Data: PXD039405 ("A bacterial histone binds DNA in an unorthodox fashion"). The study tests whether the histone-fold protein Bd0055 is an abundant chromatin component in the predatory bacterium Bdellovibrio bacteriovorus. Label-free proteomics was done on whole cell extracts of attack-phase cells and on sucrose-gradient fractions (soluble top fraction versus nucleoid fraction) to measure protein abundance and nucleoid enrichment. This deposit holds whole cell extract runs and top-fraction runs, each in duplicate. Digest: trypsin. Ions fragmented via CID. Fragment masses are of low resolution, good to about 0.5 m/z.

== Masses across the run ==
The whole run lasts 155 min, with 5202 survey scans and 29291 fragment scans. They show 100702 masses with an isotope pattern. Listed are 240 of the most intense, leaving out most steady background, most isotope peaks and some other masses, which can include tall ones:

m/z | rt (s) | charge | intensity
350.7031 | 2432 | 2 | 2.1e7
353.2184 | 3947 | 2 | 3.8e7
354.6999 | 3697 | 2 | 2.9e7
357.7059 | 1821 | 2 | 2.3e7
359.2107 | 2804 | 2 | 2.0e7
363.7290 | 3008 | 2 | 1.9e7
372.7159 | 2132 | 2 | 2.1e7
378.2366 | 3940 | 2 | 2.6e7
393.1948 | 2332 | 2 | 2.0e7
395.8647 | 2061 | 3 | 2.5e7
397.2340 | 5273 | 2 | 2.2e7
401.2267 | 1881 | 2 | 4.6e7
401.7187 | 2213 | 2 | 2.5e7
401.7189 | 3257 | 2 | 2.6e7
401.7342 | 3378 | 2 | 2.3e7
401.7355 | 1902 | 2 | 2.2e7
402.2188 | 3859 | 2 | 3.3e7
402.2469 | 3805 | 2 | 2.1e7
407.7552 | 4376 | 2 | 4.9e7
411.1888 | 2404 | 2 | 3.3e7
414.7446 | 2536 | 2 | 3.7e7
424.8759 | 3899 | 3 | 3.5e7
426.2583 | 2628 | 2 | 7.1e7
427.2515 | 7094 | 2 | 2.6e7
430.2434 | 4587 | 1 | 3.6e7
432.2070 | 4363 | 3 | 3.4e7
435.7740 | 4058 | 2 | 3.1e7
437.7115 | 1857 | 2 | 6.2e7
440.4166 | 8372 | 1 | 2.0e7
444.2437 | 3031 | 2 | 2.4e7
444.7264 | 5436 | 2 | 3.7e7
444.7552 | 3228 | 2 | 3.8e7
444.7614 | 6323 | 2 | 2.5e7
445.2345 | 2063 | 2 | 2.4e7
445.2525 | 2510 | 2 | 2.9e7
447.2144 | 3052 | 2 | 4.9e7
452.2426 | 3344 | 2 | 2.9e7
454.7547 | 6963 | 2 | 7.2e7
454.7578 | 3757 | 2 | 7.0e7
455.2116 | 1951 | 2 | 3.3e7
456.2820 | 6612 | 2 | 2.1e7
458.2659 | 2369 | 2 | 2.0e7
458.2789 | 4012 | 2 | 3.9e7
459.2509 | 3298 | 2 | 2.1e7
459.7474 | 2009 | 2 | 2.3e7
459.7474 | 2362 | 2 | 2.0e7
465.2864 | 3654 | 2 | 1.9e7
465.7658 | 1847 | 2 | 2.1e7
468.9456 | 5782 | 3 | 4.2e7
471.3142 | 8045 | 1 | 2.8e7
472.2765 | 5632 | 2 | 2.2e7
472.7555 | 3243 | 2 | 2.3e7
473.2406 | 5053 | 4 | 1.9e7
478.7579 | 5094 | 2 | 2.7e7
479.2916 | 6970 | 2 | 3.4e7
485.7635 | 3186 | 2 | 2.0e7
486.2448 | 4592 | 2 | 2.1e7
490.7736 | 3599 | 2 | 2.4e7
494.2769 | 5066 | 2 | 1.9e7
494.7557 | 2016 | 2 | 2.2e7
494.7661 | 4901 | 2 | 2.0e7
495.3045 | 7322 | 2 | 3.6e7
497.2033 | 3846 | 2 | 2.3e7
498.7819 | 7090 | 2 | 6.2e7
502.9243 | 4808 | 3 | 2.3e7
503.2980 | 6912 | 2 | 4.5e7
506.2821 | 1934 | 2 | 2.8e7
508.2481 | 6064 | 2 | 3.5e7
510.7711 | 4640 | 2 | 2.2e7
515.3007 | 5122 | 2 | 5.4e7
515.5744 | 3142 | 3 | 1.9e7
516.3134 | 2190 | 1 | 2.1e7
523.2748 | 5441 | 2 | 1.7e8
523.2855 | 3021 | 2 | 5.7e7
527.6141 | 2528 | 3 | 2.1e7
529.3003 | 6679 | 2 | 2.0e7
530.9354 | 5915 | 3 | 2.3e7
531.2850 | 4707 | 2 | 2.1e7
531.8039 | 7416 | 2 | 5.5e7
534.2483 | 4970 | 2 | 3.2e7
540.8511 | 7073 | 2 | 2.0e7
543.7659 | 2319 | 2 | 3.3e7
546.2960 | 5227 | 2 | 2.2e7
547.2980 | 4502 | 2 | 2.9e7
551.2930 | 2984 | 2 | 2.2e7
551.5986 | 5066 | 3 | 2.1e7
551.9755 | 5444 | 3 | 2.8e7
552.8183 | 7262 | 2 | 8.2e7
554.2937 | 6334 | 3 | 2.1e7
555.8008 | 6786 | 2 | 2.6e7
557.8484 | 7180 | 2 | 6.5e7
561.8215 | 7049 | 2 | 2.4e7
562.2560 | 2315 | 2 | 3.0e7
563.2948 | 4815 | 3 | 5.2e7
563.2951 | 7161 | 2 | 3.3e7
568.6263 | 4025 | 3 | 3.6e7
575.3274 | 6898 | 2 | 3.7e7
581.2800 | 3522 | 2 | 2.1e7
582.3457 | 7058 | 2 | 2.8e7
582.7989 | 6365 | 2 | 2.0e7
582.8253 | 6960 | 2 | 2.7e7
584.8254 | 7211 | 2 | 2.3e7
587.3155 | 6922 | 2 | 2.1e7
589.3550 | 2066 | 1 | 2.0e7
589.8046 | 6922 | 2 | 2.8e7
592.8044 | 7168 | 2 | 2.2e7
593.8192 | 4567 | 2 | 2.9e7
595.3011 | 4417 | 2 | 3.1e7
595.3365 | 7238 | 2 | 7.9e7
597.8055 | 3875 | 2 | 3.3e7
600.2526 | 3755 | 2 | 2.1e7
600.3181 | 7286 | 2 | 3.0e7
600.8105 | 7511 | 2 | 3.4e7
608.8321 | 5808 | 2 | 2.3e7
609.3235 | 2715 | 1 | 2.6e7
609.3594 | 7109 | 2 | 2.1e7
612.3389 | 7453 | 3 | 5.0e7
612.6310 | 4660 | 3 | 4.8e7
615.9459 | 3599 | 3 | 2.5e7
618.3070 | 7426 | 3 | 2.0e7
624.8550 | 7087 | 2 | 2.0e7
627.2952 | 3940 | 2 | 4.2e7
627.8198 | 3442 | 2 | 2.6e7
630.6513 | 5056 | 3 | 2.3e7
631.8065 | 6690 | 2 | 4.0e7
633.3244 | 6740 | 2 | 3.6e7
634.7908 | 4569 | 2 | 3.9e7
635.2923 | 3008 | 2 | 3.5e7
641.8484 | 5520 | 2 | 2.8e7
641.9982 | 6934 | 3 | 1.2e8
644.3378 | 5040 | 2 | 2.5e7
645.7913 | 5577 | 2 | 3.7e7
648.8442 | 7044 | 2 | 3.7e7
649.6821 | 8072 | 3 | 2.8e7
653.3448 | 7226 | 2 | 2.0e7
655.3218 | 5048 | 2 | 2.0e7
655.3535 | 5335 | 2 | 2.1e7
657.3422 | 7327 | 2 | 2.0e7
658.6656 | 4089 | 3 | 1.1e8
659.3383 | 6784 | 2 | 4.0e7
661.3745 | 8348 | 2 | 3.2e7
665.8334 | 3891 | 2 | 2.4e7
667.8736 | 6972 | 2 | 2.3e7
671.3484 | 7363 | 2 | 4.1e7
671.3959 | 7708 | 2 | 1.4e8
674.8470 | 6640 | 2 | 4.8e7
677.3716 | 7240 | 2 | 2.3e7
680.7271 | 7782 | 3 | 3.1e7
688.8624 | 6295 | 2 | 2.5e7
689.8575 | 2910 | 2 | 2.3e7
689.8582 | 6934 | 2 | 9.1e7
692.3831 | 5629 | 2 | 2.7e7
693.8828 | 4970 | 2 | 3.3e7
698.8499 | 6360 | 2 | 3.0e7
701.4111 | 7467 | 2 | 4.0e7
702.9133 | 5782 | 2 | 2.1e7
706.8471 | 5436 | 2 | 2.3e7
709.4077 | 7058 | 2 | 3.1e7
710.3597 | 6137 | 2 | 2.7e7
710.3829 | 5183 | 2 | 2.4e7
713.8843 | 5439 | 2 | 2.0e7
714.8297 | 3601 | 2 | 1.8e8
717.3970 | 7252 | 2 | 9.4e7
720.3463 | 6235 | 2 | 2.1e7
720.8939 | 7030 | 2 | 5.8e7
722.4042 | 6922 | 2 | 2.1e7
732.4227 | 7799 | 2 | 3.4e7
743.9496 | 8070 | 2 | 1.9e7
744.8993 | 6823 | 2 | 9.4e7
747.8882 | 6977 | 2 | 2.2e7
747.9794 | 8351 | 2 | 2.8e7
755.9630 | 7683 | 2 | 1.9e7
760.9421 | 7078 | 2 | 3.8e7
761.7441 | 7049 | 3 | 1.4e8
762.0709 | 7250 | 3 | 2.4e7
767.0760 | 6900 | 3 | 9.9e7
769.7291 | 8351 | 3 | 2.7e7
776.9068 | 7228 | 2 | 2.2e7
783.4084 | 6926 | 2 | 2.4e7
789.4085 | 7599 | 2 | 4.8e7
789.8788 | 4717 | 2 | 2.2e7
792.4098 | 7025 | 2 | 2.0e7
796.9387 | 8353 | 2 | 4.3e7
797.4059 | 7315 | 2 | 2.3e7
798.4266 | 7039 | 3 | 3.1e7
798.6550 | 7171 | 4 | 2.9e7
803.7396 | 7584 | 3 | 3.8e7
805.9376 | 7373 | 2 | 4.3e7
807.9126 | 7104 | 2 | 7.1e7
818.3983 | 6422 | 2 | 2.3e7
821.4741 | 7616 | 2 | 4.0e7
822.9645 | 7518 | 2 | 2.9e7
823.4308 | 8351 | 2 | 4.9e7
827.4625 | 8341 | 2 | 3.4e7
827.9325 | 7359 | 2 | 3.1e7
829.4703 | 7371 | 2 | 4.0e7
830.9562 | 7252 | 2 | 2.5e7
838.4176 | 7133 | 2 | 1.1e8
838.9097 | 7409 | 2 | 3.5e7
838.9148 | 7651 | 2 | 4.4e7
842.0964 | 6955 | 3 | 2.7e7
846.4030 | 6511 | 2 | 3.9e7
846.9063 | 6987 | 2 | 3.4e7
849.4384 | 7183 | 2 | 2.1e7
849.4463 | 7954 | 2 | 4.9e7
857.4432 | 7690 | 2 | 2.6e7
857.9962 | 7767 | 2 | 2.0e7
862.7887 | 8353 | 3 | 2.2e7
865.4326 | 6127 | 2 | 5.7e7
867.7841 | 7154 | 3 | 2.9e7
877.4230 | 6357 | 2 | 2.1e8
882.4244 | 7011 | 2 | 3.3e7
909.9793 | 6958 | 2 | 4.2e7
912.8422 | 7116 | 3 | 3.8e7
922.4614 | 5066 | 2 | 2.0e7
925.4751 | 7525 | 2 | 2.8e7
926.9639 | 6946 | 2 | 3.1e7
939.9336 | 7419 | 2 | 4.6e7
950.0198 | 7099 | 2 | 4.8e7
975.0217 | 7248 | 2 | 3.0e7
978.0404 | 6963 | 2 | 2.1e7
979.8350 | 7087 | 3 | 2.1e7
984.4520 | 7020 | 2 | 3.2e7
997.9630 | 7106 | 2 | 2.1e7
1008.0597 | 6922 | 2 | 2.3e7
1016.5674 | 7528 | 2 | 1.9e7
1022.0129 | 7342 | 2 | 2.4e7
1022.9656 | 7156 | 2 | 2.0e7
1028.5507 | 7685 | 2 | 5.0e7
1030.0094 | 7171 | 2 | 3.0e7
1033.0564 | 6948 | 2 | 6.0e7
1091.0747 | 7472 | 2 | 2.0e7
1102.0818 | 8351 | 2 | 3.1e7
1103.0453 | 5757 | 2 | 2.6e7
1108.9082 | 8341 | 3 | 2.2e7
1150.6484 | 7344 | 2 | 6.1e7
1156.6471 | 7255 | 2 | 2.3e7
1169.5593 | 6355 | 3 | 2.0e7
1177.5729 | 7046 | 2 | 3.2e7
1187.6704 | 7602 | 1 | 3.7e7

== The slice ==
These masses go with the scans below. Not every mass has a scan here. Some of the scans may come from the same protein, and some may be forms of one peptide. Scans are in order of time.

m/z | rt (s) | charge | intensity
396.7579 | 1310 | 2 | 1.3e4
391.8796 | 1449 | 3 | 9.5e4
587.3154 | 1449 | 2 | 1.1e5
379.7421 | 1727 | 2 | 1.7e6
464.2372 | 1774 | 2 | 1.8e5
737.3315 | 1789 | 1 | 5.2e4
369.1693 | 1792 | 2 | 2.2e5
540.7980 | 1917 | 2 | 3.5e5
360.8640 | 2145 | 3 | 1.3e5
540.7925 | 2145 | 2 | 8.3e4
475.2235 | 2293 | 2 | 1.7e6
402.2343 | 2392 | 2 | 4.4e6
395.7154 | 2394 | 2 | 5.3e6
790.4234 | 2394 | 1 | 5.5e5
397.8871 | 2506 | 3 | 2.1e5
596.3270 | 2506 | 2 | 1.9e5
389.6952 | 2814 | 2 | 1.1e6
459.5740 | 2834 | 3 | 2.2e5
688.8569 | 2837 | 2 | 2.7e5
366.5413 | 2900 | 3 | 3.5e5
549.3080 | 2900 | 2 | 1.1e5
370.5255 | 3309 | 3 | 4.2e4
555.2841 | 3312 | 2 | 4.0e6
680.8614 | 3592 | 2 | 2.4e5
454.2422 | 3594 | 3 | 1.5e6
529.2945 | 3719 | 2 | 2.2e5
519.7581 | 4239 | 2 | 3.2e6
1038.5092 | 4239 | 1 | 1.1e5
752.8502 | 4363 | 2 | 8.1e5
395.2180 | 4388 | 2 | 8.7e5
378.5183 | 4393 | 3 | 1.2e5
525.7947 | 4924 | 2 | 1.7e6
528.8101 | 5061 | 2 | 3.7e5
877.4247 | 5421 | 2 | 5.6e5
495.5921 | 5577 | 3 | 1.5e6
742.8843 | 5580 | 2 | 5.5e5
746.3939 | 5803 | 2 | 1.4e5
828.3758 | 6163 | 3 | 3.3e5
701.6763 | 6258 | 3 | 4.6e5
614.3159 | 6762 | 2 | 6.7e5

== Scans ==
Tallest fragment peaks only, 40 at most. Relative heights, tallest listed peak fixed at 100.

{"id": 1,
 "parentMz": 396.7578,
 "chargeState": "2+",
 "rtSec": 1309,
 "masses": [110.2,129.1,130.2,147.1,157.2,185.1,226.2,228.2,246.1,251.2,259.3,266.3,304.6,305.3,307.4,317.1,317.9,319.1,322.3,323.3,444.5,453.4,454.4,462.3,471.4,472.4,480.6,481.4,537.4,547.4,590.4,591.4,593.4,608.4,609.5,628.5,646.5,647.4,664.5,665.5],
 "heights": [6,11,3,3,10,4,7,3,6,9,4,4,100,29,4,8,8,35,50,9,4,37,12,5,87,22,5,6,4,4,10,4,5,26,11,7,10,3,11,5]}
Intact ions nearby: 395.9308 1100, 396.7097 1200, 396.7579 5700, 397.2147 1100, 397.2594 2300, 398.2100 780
Peptide matches: {"AIHPKVK": "70%", "something unlisted": "30%"}
Annotated peaks:
110.2	immonium H
129.1	y1-18
147.1	y1
157.2	a2
185.1	b2
228.2	y2-18
246.1	y2
304.6	y5(2+)
322.3	b3
471.4	y4
472.4	y4 13C
547.4	b5
590.4	y5-18
608.4	y5
609.5	y5 13C
628.5	b6-18
646.5	b6
647.4	b6 13C

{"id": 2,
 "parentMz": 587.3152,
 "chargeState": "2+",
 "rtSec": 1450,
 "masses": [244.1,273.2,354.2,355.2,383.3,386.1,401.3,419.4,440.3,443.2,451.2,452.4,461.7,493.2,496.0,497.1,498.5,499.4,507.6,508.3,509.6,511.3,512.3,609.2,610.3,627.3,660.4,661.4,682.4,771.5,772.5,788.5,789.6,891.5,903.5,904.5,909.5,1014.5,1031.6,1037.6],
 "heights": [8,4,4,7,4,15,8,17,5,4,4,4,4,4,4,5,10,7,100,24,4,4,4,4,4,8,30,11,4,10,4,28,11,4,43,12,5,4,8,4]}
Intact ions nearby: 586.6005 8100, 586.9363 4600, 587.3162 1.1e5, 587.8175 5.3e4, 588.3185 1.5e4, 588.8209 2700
Peptide matches: {"AAQDQIGASGKK": "99%"}
Annotated peaks:
386.1	b4
401.3	y4-18
419.4	y4
452.4	y9(2+)
497.1	b5-17
507.6	y10-18(2+)
609.2	b6-18
627.3	b6
660.4	y7
661.4	y7 13C
771.5	y8-17
772.5	y8-17 13C
788.5	y8
789.6	y8 13C
903.5	y9
904.5	y9 13C
1014.5	y10-17
1031.6	y10

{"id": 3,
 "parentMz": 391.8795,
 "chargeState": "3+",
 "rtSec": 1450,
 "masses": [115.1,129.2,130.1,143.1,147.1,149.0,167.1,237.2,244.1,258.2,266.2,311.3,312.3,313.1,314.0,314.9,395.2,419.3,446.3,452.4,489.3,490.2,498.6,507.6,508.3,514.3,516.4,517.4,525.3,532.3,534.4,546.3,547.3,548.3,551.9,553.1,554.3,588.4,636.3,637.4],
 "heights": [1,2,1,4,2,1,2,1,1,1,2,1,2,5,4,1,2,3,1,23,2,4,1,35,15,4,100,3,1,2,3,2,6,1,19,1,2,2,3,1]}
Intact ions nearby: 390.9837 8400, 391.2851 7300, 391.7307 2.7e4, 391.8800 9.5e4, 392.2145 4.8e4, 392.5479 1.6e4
Peptide matches: {"AAQDQIGASGKK": "99%"}
Annotated peaks:
143.1	b2
419.3	y4
452.4	y9(2+)
490.2	y5
516.4	y10(2+)
547.3	y6
548.3	y6 13C
551.9	y11(2+)

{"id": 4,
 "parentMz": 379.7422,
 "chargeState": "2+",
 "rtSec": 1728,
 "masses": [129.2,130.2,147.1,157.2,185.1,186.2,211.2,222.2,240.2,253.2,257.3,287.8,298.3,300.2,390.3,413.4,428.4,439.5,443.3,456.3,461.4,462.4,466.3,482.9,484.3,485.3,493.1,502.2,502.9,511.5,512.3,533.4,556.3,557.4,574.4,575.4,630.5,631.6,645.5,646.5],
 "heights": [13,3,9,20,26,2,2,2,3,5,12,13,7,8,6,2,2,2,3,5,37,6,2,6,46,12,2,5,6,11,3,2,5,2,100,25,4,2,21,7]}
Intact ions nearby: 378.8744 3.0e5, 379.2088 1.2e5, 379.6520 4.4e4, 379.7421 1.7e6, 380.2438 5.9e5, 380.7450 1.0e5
Peptide matches: {"LALADKK": "99%"}
Annotated peaks:
129.2	y1-18
147.1	y1
157.2	a2
185.1	b2
257.3	y2-18
287.8	y5(2+)
298.3	b3
390.3	y3
443.3	y4-18
456.3	a5
461.4	y4
462.4	y4 13C
466.3	b5-18
484.3	b5
485.3	b5 13C
556.3	y5-18
574.4	y5
575.4	y5 13C
645.5	y6
646.5	y6 13C

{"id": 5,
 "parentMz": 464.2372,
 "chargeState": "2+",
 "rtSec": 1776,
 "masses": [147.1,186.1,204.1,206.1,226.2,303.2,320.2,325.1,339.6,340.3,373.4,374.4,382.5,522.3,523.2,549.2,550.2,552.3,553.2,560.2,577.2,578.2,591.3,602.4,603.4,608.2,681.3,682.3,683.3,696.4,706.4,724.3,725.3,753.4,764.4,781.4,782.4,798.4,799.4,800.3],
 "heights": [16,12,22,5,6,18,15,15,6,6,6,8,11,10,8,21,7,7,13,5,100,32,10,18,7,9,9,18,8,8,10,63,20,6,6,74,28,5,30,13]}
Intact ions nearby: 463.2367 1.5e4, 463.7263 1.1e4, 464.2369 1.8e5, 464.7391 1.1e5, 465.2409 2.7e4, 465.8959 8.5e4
Peptide matches: {"YRQEFGK": "98%"}
Annotated peaks:
147.1	y1
186.1	y2-18
204.1	y2
303.2	b2-17
320.2	b2
549.2	a4
560.2	b4-17
577.2	b4
578.2	b4 13C
591.3	y5-17
608.2	y5
696.4	a5
706.4	b5-18
724.3	b5
725.3	b5 13C
753.4	a6
781.4	b6
782.4	b6 13C

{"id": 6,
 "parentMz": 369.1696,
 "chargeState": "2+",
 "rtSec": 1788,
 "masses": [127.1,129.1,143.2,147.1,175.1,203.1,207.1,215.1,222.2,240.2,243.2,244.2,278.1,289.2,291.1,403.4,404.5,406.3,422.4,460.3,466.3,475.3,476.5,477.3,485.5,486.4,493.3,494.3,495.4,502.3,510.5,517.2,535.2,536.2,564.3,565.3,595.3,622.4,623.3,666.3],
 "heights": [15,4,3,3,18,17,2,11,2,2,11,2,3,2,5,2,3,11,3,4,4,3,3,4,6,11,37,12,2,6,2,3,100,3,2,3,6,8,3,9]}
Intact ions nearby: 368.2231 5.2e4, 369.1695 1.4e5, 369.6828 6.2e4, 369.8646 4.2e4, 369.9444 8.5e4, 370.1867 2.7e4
Peptide matches: {"AMEAGMK": "99%"}
Annotated peaks:
129.1	y1-18
147.1	y1
175.1	a2
203.1	b2
278.1	y2
406.3	y4
460.3	b5
517.2	y5-18
535.2	y5
536.2	y5 13C
666.3	y6

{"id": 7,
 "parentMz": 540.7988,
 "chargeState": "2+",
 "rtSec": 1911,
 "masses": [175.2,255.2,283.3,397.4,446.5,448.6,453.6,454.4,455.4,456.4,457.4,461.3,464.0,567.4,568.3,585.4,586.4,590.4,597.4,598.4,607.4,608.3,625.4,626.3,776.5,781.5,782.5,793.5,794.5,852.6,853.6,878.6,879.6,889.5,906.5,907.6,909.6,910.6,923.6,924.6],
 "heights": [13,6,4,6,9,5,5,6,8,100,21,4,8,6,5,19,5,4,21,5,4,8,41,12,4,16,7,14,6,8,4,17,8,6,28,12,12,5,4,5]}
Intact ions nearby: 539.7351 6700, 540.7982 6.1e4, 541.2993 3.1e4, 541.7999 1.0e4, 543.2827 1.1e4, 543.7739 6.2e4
Peptide matches: {"GPGAGREPAIR": "99%"}
Annotated peaks:
175.2	y1
255.2	a4
283.3	b4
456.4	y4
457.4	y4 13C
464.0	y9(2+)
567.4	y5-18
585.4	y5
586.4	y5 13C
597.4	a7
607.4	b7-18
608.3	b7-17
625.4	b7
626.3	b7 13C
776.5	b9-17
781.5	y7-17
782.5	y7-17 13C
793.5	b9
794.5	b9 13C
852.6	y8-17
853.6	y8-17 13C
878.6	a10
889.5	b10-17
906.5	b10
907.6	b10 13C
909.6	y9-17
910.6	y9-17 13C

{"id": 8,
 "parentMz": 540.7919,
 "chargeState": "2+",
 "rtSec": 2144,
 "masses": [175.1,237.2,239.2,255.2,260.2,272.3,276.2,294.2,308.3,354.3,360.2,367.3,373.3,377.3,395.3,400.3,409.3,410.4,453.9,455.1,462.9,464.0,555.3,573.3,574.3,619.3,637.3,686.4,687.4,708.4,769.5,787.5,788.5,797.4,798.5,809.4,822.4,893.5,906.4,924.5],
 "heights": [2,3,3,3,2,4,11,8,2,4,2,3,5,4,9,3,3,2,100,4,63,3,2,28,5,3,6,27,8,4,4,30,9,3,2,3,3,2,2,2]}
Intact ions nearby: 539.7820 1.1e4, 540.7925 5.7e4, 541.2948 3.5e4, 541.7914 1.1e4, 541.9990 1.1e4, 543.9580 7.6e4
Peptide matches: {"GVHTLEATPR": "99%"}
Annotated peaks:
175.1	y1
255.2	y2-17
272.3	y2
276.2	b3-18
294.2	b3
367.3	a4
373.3	y3
377.3	b4-18
395.3	b4
453.9	b9(2+) or y8-18(2+)
462.9	y8(2+)
555.3	y5-18
573.3	y5
574.3	y5 13C
619.3	b6-18
637.3	b6
686.4	y6
687.4	y6 13C
708.4	b7
769.5	y7-18
787.5	y7
788.5	y7 13C
809.4	b8
906.4	b9
924.5	y8

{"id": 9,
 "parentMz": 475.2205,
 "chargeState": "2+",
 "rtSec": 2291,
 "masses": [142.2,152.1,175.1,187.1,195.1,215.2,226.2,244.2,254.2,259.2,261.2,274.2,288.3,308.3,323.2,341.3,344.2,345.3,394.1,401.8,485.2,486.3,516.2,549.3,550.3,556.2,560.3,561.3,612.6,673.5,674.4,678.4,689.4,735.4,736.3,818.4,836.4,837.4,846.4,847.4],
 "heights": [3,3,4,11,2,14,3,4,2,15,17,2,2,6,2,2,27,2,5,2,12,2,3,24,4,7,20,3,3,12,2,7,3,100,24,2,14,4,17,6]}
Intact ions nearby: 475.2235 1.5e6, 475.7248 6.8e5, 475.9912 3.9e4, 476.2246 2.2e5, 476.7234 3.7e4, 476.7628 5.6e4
Peptide matches: {"LTGEDC[+57.0215]VR": "90%"}
Annotated peaks:
175.1	y1
187.1	a2
215.2	b2
244.2	a3
254.2	b3-18
274.2	y2
516.2	b5
549.3	y4
550.3	y4 13C
678.4	y5
735.4	y6
736.3	y6 13C
818.4	y7-18
836.4	y7
837.4	y7 13C

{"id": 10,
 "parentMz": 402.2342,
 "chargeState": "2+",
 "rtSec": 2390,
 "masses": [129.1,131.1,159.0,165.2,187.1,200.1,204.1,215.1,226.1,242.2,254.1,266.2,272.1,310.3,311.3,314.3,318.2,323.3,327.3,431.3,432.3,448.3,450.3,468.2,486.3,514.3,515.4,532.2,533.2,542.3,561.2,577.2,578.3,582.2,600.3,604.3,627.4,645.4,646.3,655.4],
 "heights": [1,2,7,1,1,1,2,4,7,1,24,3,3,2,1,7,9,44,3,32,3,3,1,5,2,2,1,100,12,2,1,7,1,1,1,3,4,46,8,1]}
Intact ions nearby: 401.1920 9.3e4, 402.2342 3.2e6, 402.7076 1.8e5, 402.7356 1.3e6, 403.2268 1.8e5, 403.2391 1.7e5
Peptide matches: {"GTITINGK": "99%"}
Annotated peaks:
131.1	a2
159.0	b2
204.1	y2
254.1	b3-18
272.1	b3
318.2	y3
323.3	y6(2+)
431.3	y4
432.3	y4 13C
468.2	b5-18
532.2	y5
533.2	y5 13C
627.4	y6-18
645.4	y6
646.3	y6 13C

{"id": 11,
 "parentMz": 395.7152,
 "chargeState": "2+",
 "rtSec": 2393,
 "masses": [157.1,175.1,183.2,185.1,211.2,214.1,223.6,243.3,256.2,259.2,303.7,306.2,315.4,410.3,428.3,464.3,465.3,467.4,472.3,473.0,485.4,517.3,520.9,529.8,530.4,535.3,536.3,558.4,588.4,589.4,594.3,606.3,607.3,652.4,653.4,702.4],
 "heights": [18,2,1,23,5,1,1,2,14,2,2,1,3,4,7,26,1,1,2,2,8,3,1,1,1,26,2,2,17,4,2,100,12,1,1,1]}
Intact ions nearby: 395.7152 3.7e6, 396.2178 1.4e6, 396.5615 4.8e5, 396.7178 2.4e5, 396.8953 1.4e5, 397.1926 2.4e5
Peptide matches: {"ALAATGMR": "99%"}
Annotated peaks:
157.1	a2 or y1-18
175.1	y1
185.1	b2
256.2	b3
259.2	y5-18(2+)
410.3	b5-18
428.3	b5
464.3	y4
465.3	y4 13C
485.4	b6
517.3	y5-18
535.3	y5
536.3	y5 13C
588.4	y6-18 or a7
606.3	y6
607.3	y6 13C

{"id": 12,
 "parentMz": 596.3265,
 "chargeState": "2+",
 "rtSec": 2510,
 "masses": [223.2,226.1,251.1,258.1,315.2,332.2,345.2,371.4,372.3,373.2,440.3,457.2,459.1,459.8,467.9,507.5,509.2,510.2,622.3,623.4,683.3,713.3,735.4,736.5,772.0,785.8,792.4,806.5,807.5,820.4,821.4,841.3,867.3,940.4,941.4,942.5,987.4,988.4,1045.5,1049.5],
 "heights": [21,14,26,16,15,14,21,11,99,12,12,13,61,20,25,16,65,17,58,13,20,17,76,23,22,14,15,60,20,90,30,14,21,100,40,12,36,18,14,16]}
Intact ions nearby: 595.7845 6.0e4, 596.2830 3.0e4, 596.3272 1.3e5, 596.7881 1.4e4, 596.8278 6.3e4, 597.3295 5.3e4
Peptide matches: {"AADQALLHPQK": "99%"}
Annotated peaks:
258.1	b3
372.3	y3
373.2	y3 13C
457.2	b5
467.9	y8(2+)
509.2	y4
510.2	y4 13C
622.3	y5
623.4	y5 13C
683.3	b7
735.4	y6
736.5	y6 13C
792.4	a8
806.5	y7
807.5	y7 13C
820.4	b8
821.4	b8 13C
1045.5	b10
1049.5	y9

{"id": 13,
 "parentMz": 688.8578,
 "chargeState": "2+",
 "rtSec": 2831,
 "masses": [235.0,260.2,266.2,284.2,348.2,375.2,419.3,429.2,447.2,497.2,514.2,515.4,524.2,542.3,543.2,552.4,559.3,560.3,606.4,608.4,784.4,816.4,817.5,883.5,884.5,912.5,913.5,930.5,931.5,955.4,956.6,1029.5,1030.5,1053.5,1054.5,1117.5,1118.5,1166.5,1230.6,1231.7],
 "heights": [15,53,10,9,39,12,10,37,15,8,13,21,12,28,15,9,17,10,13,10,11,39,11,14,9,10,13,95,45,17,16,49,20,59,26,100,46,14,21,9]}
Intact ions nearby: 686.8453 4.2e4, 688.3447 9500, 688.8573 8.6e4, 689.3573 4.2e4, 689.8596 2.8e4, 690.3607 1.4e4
Peptide matches: {"M[+15.9949]SLVNKPSEDIK": "99%"}
Annotated peaks:
235.0	b2
260.2	y2
348.2	b3
375.2	y3
419.3	a4
429.2	b4-18
447.2	b4
515.4	y9(2+)
559.3	b10(2+)
606.4	y11-18(2+)
816.4	y7
817.5	y7 13C
912.5	y8-18
913.5	y8-17
930.5	y8
931.5	y8 13C
1029.5	y9
1030.5	y9 13C
1117.5	b10
1118.5	b10 13C
1230.6	b11
1231.7	b11 13C

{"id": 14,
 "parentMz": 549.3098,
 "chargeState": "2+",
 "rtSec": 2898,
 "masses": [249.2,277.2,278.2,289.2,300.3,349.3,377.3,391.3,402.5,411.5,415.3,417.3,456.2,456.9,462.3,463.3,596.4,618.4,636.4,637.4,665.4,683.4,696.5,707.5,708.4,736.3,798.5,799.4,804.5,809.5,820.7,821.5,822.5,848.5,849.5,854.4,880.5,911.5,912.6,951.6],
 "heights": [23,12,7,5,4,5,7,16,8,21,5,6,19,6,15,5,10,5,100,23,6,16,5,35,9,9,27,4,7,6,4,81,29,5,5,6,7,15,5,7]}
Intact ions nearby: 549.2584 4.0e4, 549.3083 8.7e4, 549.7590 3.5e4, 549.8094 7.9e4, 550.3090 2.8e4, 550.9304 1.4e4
Peptide matches: {"LYNAPHLAAK": "99%"}
Annotated peaks:
249.2	a2
277.2	b2
289.2	y3
391.3	b3
411.5	y8(2+)
462.3	b4
463.3	b4 13C
618.4	y6-18
636.4	y6
637.4	y6 13C
696.5	b6
707.5	y7
708.4	y7 13C
804.5	y8-17
809.5	b7
821.5	y8
822.5	y8 13C
880.5	b8
951.6	b9

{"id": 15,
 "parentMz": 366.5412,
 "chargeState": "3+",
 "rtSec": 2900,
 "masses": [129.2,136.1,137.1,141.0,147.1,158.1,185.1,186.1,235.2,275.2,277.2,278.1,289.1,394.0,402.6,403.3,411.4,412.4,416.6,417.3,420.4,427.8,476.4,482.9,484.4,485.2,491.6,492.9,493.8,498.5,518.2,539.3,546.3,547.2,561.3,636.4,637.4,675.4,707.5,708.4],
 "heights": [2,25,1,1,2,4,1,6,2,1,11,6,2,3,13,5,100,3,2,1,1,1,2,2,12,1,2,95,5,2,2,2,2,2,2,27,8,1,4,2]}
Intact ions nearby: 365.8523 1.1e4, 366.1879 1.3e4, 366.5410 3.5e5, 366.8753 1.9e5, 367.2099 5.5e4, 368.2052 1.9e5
The same neutral mass as scan 14, in a different charge state and at about the same time. The peaks in common include that scan's b2, y6, y7 and y8(2+).
Peptide matches: {"LYNAPHLAAK": "99%"}
Annotated peaks:
136.1	immonium Y
277.2	b2
411.4	y8(2+)
492.9	y9(2+)
636.4	y6
637.4	y6 13C
707.5	y7
708.4	y7 13C

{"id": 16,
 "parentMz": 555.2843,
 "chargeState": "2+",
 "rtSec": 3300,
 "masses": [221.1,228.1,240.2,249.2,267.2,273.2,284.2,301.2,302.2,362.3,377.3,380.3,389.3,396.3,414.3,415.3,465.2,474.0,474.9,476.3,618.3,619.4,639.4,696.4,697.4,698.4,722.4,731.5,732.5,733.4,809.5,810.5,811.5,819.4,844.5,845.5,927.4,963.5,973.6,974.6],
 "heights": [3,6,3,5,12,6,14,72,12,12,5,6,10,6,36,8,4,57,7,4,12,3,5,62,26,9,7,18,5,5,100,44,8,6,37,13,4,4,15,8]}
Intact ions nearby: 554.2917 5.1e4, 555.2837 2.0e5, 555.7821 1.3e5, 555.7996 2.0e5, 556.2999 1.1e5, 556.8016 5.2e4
Peptide matches: {"YHLGYVTEK": "99%"}
Annotated peaks:
273.2	a2
284.2	b2-17
301.2	b2
377.3	y3
396.3	b3-18
414.3	b3
415.3	b3 13C
474.0	y8(2+)
476.3	y4
639.4	y5
696.4	y6
697.4	y6 13C
809.5	y7
810.5	y7 13C
963.5	b8

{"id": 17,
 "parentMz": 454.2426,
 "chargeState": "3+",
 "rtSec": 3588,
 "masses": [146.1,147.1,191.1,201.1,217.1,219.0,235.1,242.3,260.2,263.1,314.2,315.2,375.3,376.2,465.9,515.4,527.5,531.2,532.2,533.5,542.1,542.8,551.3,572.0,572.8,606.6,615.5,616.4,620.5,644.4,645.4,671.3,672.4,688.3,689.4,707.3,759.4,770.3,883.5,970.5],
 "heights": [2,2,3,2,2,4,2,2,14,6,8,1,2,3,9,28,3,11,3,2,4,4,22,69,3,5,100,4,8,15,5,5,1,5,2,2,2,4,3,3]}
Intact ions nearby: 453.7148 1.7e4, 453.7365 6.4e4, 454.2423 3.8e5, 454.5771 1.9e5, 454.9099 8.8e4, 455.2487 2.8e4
Relative to scan 13, this peptide measures about 16.00 Da lighter. The peaks in common include scan 13's y2 and y9(2+). Moved by the same mass, divided by the ion's charge: scan 13's b2 to 219.0, b10(2+) to 551.3.
Peptide matches: {"MSLVNKPSEDIK": "99%"}
Annotated peaks:
147.1	y1
191.1	a2
219.0	b2
260.2	y2
314.2	b3-18
465.9	y8(2+)
515.4	y9(2+)
551.3	b10(2+)
572.0	y10(2+)
615.5	y11(2+)
671.3	y6-17
672.4	y6-17 13C
688.3	y6
689.4	y6 13C
770.3	b7

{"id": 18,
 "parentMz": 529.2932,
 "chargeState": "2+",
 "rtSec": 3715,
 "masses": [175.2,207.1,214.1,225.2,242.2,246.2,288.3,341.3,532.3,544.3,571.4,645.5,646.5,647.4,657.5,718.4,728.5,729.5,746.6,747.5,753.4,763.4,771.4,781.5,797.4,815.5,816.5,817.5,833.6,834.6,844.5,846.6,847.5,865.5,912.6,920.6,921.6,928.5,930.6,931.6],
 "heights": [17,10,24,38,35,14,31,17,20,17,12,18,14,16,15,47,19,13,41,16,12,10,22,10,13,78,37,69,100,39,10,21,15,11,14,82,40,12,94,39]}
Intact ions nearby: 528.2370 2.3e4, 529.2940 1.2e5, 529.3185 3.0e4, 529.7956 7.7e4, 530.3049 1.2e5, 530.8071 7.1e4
Peptide matches: {"HSSTILMIR": "99%"}
Annotated peaks:
175.2	y1
207.1	b2-18
225.2	b2
288.3	y2
532.3	y4
645.5	y5
728.5	y6-18
746.6	y6
747.5	y6 13C
833.6	y7
834.6	y7 13C
865.5	b8-18
920.6	y8
921.6	y8 13C

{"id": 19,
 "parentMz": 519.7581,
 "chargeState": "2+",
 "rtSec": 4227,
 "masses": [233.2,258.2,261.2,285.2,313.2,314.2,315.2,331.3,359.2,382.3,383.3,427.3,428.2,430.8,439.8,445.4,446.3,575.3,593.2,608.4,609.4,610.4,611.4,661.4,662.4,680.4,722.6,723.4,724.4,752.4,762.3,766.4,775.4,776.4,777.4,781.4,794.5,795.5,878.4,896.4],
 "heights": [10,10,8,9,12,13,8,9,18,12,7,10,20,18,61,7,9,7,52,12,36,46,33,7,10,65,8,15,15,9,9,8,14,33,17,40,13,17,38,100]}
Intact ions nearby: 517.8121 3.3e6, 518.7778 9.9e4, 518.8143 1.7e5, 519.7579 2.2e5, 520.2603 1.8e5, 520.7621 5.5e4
Peptide matches: {"AADTSFDLAK": "99%"}
Annotated peaks:
258.2	b3
313.2	y3-18
314.2	y3-17
331.3	y3
359.2	b4
428.2	y4-18 or b5-18
446.3	y4
593.2	b6 or y5
662.4	y6-18
680.4	y6
781.4	y7
896.4	y8

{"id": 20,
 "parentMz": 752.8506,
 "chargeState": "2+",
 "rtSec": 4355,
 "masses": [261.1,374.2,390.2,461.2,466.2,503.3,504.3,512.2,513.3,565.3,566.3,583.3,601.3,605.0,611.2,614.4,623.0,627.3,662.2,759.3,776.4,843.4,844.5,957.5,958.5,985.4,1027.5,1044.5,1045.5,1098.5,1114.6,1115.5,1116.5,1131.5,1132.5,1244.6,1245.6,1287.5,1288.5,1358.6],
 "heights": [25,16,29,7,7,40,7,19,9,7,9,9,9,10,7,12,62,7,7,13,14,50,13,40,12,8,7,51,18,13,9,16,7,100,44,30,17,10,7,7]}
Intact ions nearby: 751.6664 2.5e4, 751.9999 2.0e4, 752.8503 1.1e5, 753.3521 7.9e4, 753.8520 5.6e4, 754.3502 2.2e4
Peptide matches: {"MEISSNNPELGDAK": "99%"}
Annotated peaks:
261.1	b2
374.2	b3
390.2	y4
461.2	b4
503.3	y5
504.3	y5 13C
566.3	y11(2+)
623.0	y12(2+)
662.2	b6
759.3	b7-17
776.4	b7
843.4	y8
844.5	y8 13C
957.5	y9
958.5	y9 13C
985.4	b9-17
1027.5	y10-17
1044.5	y10
1045.5	y10 13C
1098.5	b10-17
1114.6	y11-17
1115.5	b10
1116.5	b10 13C
1131.5	y11
1132.5	y11 13C
1244.6	y12
1245.6	y12 13C
1287.5	b12
1288.5	b12 13C
1358.6	b13

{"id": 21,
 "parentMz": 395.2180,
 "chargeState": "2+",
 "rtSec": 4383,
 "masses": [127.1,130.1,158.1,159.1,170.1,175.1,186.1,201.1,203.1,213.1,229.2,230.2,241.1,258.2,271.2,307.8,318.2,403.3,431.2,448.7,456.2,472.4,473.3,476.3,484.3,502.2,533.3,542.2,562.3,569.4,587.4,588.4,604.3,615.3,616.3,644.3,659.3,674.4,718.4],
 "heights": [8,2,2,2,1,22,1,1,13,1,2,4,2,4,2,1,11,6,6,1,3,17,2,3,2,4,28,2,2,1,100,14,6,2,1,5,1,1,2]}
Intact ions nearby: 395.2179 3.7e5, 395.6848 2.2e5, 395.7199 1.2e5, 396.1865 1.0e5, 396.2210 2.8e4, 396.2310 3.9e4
Peptide matches: {"AMDIALR": "50%", "AMDIAIR": "50%"}
Leucine and isoleucine cannot be told apart here.
Annotated peaks (first sequence):
158.1	y1-17
175.1	y1 or a2
203.1	b2
318.2	b3
403.3	a4
431.2	b4
472.4	y4
473.3	y4 13C
502.2	b5
587.4	y5
588.4	y5 13C

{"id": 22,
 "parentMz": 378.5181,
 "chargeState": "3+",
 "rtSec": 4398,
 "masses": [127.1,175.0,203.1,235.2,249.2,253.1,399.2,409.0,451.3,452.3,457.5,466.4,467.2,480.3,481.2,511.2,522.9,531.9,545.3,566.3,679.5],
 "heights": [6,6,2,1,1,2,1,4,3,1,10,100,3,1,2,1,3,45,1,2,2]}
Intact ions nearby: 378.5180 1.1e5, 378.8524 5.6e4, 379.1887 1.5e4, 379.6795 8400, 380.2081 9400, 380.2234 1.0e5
Peptide matches: {"AMDHLDLYR": "99%"}
Annotated peaks:
203.1	b2
409.0	y6(2+)
451.3	y3
457.5	y7-18(2+)
466.4	y7(2+)
522.9	y8-18(2+)
531.9	y8(2+)
566.3	y4

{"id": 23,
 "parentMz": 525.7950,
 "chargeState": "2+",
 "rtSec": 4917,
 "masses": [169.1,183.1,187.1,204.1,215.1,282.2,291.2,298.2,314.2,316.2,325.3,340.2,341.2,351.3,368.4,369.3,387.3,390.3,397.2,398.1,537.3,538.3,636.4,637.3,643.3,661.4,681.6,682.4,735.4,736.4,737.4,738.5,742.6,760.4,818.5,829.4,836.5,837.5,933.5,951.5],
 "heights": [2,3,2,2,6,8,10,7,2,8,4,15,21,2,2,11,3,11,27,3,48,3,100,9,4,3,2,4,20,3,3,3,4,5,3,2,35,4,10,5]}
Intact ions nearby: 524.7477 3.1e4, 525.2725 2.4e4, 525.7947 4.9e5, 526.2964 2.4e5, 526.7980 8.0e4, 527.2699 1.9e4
Peptide matches: {"VDTVVFVSGK": "99%"}
Annotated peaks:
204.1	y2
215.1	b2
291.2	y3
298.2	b3-18
316.2	b3
368.4	y7(2+)
387.3	a4
390.3	y4
397.2	b4-18
398.1	b4-18 13C
537.3	y5
538.3	y5 13C
636.4	y6
637.3	y6 13C
643.3	b6-18
661.4	b6
735.4	y7
736.4	y7 13C
760.4	b7
818.5	y8-18
829.4	b8-18
836.5	y8
837.5	y8 13C
933.5	y9-18
951.5	y9

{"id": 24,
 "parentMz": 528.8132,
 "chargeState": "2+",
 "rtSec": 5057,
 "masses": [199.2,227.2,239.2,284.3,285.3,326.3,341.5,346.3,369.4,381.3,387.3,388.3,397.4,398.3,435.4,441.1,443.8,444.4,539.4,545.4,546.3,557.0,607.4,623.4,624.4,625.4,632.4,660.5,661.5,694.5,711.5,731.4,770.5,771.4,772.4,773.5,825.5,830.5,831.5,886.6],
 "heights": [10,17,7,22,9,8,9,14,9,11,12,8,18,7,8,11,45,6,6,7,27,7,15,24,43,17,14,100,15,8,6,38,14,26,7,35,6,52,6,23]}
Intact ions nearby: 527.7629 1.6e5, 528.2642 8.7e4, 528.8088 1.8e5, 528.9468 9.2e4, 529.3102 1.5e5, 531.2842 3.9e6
Peptide matches: {"AVLLNLSNGR": "99%"}
Annotated peaks:
284.3	b3
346.3	y3
369.4	a4
387.3	y7(2+)
397.4	b4
443.8	y8(2+)
546.3	y5
607.4	b6-17
624.4	b6
625.4	b6 13C
660.5	y6
661.5	y6 13C
694.5	b7-17
711.5	b7
773.5	y7
825.5	b8
886.6	y8

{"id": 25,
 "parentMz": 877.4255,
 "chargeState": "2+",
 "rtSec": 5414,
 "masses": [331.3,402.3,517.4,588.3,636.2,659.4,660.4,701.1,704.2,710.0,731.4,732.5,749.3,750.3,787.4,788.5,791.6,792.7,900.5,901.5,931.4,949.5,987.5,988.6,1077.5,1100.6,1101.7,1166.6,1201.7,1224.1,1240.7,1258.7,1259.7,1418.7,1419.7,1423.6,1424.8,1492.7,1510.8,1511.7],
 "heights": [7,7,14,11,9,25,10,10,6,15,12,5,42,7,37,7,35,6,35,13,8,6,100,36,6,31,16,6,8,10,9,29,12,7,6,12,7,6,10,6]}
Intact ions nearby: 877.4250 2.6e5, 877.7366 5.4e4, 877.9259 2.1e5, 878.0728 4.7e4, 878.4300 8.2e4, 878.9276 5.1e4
Peptide matches: {"ATYC[+57.0215]GTLSLQAADASPK": "99%"}
Annotated peaks:
331.3	y3
402.3	y4
517.4	y5
588.3	y6
636.2	b6-18
659.4	y7
660.4	y7 13C
701.1	y14-18(2+)
710.0	y14(2+)
749.3	b7-18
787.4	y8
788.5	y8 13C
791.6	y15(2+)
900.5	y9
901.5	y9 13C
949.5	b9-18
987.5	y10
988.6	y10 13C
1077.5	b10-18
1100.6	y11
1101.7	y11 13C
1166.6	b11
1201.7	y12
1240.7	y13-18
1258.7	y13
1259.7	y13 13C
1418.7	y14
1419.7	y14 13C
1423.6	b14
1424.8	b14 13C
1492.7	b15-18
1510.8	b15
1511.7	b15 13C

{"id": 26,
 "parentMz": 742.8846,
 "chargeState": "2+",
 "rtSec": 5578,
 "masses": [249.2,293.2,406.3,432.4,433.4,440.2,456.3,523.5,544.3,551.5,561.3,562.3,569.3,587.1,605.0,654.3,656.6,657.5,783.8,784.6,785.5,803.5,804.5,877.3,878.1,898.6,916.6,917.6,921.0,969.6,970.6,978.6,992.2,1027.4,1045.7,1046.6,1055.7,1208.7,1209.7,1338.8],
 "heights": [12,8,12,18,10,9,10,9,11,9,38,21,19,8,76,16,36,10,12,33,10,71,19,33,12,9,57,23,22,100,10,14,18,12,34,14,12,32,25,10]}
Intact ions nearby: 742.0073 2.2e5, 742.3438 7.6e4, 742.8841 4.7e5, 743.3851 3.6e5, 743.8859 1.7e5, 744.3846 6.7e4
Peptide matches: {"LYYELLEEREK": "99%"}
Annotated peaks:
249.2	a2
432.4	y3
440.2	b3
523.5	y8(2+)
544.3	y4-17
551.5	b4-18
561.3	y4
569.3	b4
605.0	y9(2+)
803.5	y6
804.5	y6 13C
898.6	y7-18
916.6	y7
917.6	y7 13C
1045.7	y8
1046.6	y8 13C
1208.7	y9
1209.7	b9
1338.8	b10

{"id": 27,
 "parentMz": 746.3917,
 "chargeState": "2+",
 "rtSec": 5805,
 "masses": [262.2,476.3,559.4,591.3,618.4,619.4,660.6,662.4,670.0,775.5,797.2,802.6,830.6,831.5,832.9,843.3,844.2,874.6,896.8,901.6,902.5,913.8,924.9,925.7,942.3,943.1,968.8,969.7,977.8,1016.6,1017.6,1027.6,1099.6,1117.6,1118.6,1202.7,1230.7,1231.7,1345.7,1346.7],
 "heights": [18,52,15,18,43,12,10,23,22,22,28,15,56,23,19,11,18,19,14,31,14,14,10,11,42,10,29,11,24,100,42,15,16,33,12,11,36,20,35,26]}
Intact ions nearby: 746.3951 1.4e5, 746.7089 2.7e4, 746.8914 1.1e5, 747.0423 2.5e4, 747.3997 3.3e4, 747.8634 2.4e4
Peptide matches: {"GRFQEVIADTIDK": "99%"}
Annotated peaks:
262.2	y2
476.3	y4
559.4	b10(2+)
591.3	y5
618.4	b5
619.4	b5 13C
662.4	y6
775.5	y7
802.6	a7
830.6	b7
831.5	b7 13C
874.6	y8
901.6	b8
902.5	b8 13C
1016.6	b9
1017.6	b9 13C
1099.6	b10-18
1117.6	b10
1118.6	b10 13C
1202.7	a11
1230.7	b11
1231.7	b11 13C
1345.7	b12
1346.7	b12 13C

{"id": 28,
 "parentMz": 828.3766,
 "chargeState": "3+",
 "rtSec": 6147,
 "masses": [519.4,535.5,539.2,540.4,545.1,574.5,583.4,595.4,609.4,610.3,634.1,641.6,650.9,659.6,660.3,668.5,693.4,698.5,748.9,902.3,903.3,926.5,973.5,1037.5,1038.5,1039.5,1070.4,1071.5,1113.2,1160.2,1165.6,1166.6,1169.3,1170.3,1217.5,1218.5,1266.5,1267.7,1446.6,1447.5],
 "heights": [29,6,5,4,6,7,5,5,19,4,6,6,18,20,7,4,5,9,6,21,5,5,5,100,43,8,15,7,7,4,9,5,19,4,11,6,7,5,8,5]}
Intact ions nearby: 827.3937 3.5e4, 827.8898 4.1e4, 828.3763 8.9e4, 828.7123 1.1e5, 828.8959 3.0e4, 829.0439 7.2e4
Peptide matches: {"YGHNEGDEPAFTQPQM[+15.9949]YELIK": "90%"}
Annotated peaks:
519.4	y8(2+)
583.4	y9(2+)
609.4	b11(2+)
634.1	y10(2+)
650.9	b12-18(2+)
659.6	b12(2+)
698.5	y11-18(2+)
902.3	b8
903.3	b8 13C
1037.5	y8
1038.5	y8 13C
1070.4	b10
1071.5	b10 13C
1165.6	y9
1166.6	y9 13C
1169.3	b20(2+)
1217.5	b11
1218.5	b11 13C
1266.5	y10
1267.7	y10 13C
1446.6	b13
1447.5	b13 13C

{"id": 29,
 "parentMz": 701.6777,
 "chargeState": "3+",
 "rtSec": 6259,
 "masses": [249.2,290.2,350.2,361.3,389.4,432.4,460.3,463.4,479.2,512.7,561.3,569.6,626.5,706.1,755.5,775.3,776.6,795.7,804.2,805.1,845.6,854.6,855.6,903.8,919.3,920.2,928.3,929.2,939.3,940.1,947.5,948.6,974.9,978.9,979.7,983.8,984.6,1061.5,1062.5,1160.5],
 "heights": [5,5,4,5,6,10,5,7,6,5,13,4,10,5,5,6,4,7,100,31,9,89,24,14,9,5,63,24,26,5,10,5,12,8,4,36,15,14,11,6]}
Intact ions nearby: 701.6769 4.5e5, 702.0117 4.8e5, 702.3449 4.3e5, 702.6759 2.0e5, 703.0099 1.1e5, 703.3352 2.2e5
Peptide matches: {"M[+15.9949]TFTPVLHVNGDDVESAVR": "99%"}
Annotated peaks:
249.2	b2
432.4	y4
479.2	b4-18
561.3	y5
706.1	y13(2+)
755.5	y14(2+)
775.3	y7
804.2	y15(2+)
845.6	y16-18(2+)
854.6	y16(2+)
919.3	y17-18(2+) or y17-17(2+)
928.3	y17(2+)
947.5	y9
948.6	y9 13C
978.9	y18(2+)
1061.5	y10
1062.5	y10 13C
1160.5	y11

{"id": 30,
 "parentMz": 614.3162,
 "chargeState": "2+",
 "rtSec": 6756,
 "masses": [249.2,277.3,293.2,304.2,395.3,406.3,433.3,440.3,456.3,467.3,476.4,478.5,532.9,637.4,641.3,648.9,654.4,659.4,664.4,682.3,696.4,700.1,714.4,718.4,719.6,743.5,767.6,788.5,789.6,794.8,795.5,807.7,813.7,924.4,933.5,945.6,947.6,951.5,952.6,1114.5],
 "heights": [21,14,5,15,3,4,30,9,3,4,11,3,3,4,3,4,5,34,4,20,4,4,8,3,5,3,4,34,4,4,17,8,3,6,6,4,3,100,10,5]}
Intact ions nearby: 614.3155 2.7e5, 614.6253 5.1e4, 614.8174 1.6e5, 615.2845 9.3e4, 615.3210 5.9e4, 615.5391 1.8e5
Compared with scan 26, the neutral mass is about 257.14 Da lighter. Recurring here: that scan's b3. Moved by the same mass, divided by the ion's charge: scan 26's y4 to 304.2 (y2 here), y7 to 659.4 (y5 here), y8 to 788.5 (y6 here), y9 to 951.5 (y7 here), y9(2+) to 476.4 (y7(2+) here).
Peptide matches: {"LYYELLEER": "99%"}
Annotated peaks:
249.2	a2
277.3	b2
304.2	y2
433.3	y3
440.3	b3
467.3	y7-18(2+)
476.4	y7(2+)
654.4	a5
659.4	y5
664.4	b5-18
682.3	b5
767.6	a6
788.5	y6
789.6	y6 13C
795.5	b6
924.4	b7
933.5	y7-18
951.5	y7
952.6	y7 13C
1114.5	y8

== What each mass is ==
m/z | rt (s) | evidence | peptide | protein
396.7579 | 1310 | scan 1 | AIHPKVK (uncertain) | acpP, if the peptide is right
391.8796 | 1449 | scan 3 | AAQDQIGASGKK | sucA
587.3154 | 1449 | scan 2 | AAQDQIGASGKK | sucA
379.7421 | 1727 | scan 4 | LALADKK | sucA
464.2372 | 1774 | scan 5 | YRQEFGK | sucA
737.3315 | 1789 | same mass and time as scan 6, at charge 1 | AMEAGMK | rpsK
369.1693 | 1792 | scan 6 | AMEAGMK | rpsK
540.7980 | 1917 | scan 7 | GPGAGREPAIR | rpsK
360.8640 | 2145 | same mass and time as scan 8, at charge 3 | GVHTLEATPR | aroA
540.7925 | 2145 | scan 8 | GVHTLEATPR | aroA
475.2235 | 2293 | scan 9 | LTGEDC[+57.0215]VR | sucA
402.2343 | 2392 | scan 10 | GTITINGK | rpsI
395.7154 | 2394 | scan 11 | ALAATGMR | rpsK
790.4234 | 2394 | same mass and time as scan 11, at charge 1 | ALAATGMR | rpsK
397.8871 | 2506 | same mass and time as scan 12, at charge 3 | AADQALLHPQK | Uncharacterized protein (Q6MJK9)
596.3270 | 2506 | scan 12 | AADQALLHPQK | Uncharacterized protein (Q6MJK9)
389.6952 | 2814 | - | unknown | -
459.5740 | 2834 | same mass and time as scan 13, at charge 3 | M[+15.9949]SLVNKPSEDIK | dnaN
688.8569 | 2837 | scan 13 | M[+15.9949]SLVNKPSEDIK | dnaN
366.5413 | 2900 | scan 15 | LYNAPHLAAK | aroA
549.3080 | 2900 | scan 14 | LYNAPHLAAK | aroA
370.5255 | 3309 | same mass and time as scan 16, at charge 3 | YHLGYVTEK | sucA
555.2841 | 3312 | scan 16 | YHLGYVTEK | sucA
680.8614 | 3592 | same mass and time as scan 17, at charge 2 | MSLVNKPSEDIK | dnaN
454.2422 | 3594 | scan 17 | MSLVNKPSEDIK | dnaN
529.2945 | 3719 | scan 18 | HSSTILMIR | dnaN
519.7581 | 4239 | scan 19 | AADTSFDLAK | sucA
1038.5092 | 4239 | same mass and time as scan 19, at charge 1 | AADTSFDLAK | sucA
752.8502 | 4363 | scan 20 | MEISSNNPELGDAK | dnaN
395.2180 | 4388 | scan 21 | AMDIALR (I or L uncertain) | sucA
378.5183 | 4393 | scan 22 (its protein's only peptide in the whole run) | AMDHLDLYR | tRNA threonylcarbamoyladenosine biosynthesis protein TsaE (Q6MLS3) (rests on one peptide)
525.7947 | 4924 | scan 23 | VDTVVFVSGK | sucA
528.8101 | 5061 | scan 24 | AVLLNLSNGR | dnaN
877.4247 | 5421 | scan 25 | ATYC[+57.0215]GTLSLQAADASPK | sucA
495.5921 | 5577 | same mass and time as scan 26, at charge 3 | LYYELLEEREK | sucA
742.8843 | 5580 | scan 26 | LYYELLEEREK | sucA
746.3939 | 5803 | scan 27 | GRFQEVIADTIDK | sucA
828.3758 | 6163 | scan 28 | YGHNEGDEPAFTQPQM[+15.9949]YELIK | sucA
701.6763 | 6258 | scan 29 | M[+15.9949]TFTPVLHVNGDDVESAVR | sucA
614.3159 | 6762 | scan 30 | LYYELLEER | sucA

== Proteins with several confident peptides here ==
- Scans 2, 3, 4, 5, 9, 16, 19, 21, 23, 25, 26, 27, 28, 29 and 30: 14 peptides of oxoglutarate dehydrogenase (succinyl-transferring) (sucA, Q6MJP2). These scans cover residues 123-139, 155-161, 261-269, 300-311, 377-409, 421-441, 513-522, 582-589, 765-777 and 780-800 of its 901 residues.
- Scans 6, 7 and 11: 3 peptides of Small ribosomal subunit protein uS11 (rpsK, Q6MJ34). These scans cover residues 75-81 and 89-107 of its 130 residues.
- Scans 8, 14 and 15: 2 peptides of 3-phosphoshikimate 1-carboxyvinyltransferase (aroA, Q6MHP5). These scans cover residues 81-90 and 298-307 of its 394 residues.
- Scans 13, 17, 18, 20 and 24: 4 peptides of Beta sliding clamp (dnaN, Q6MRS0). These scans cover residues 177-188, 229-237 and 282-305 of its 368 residues.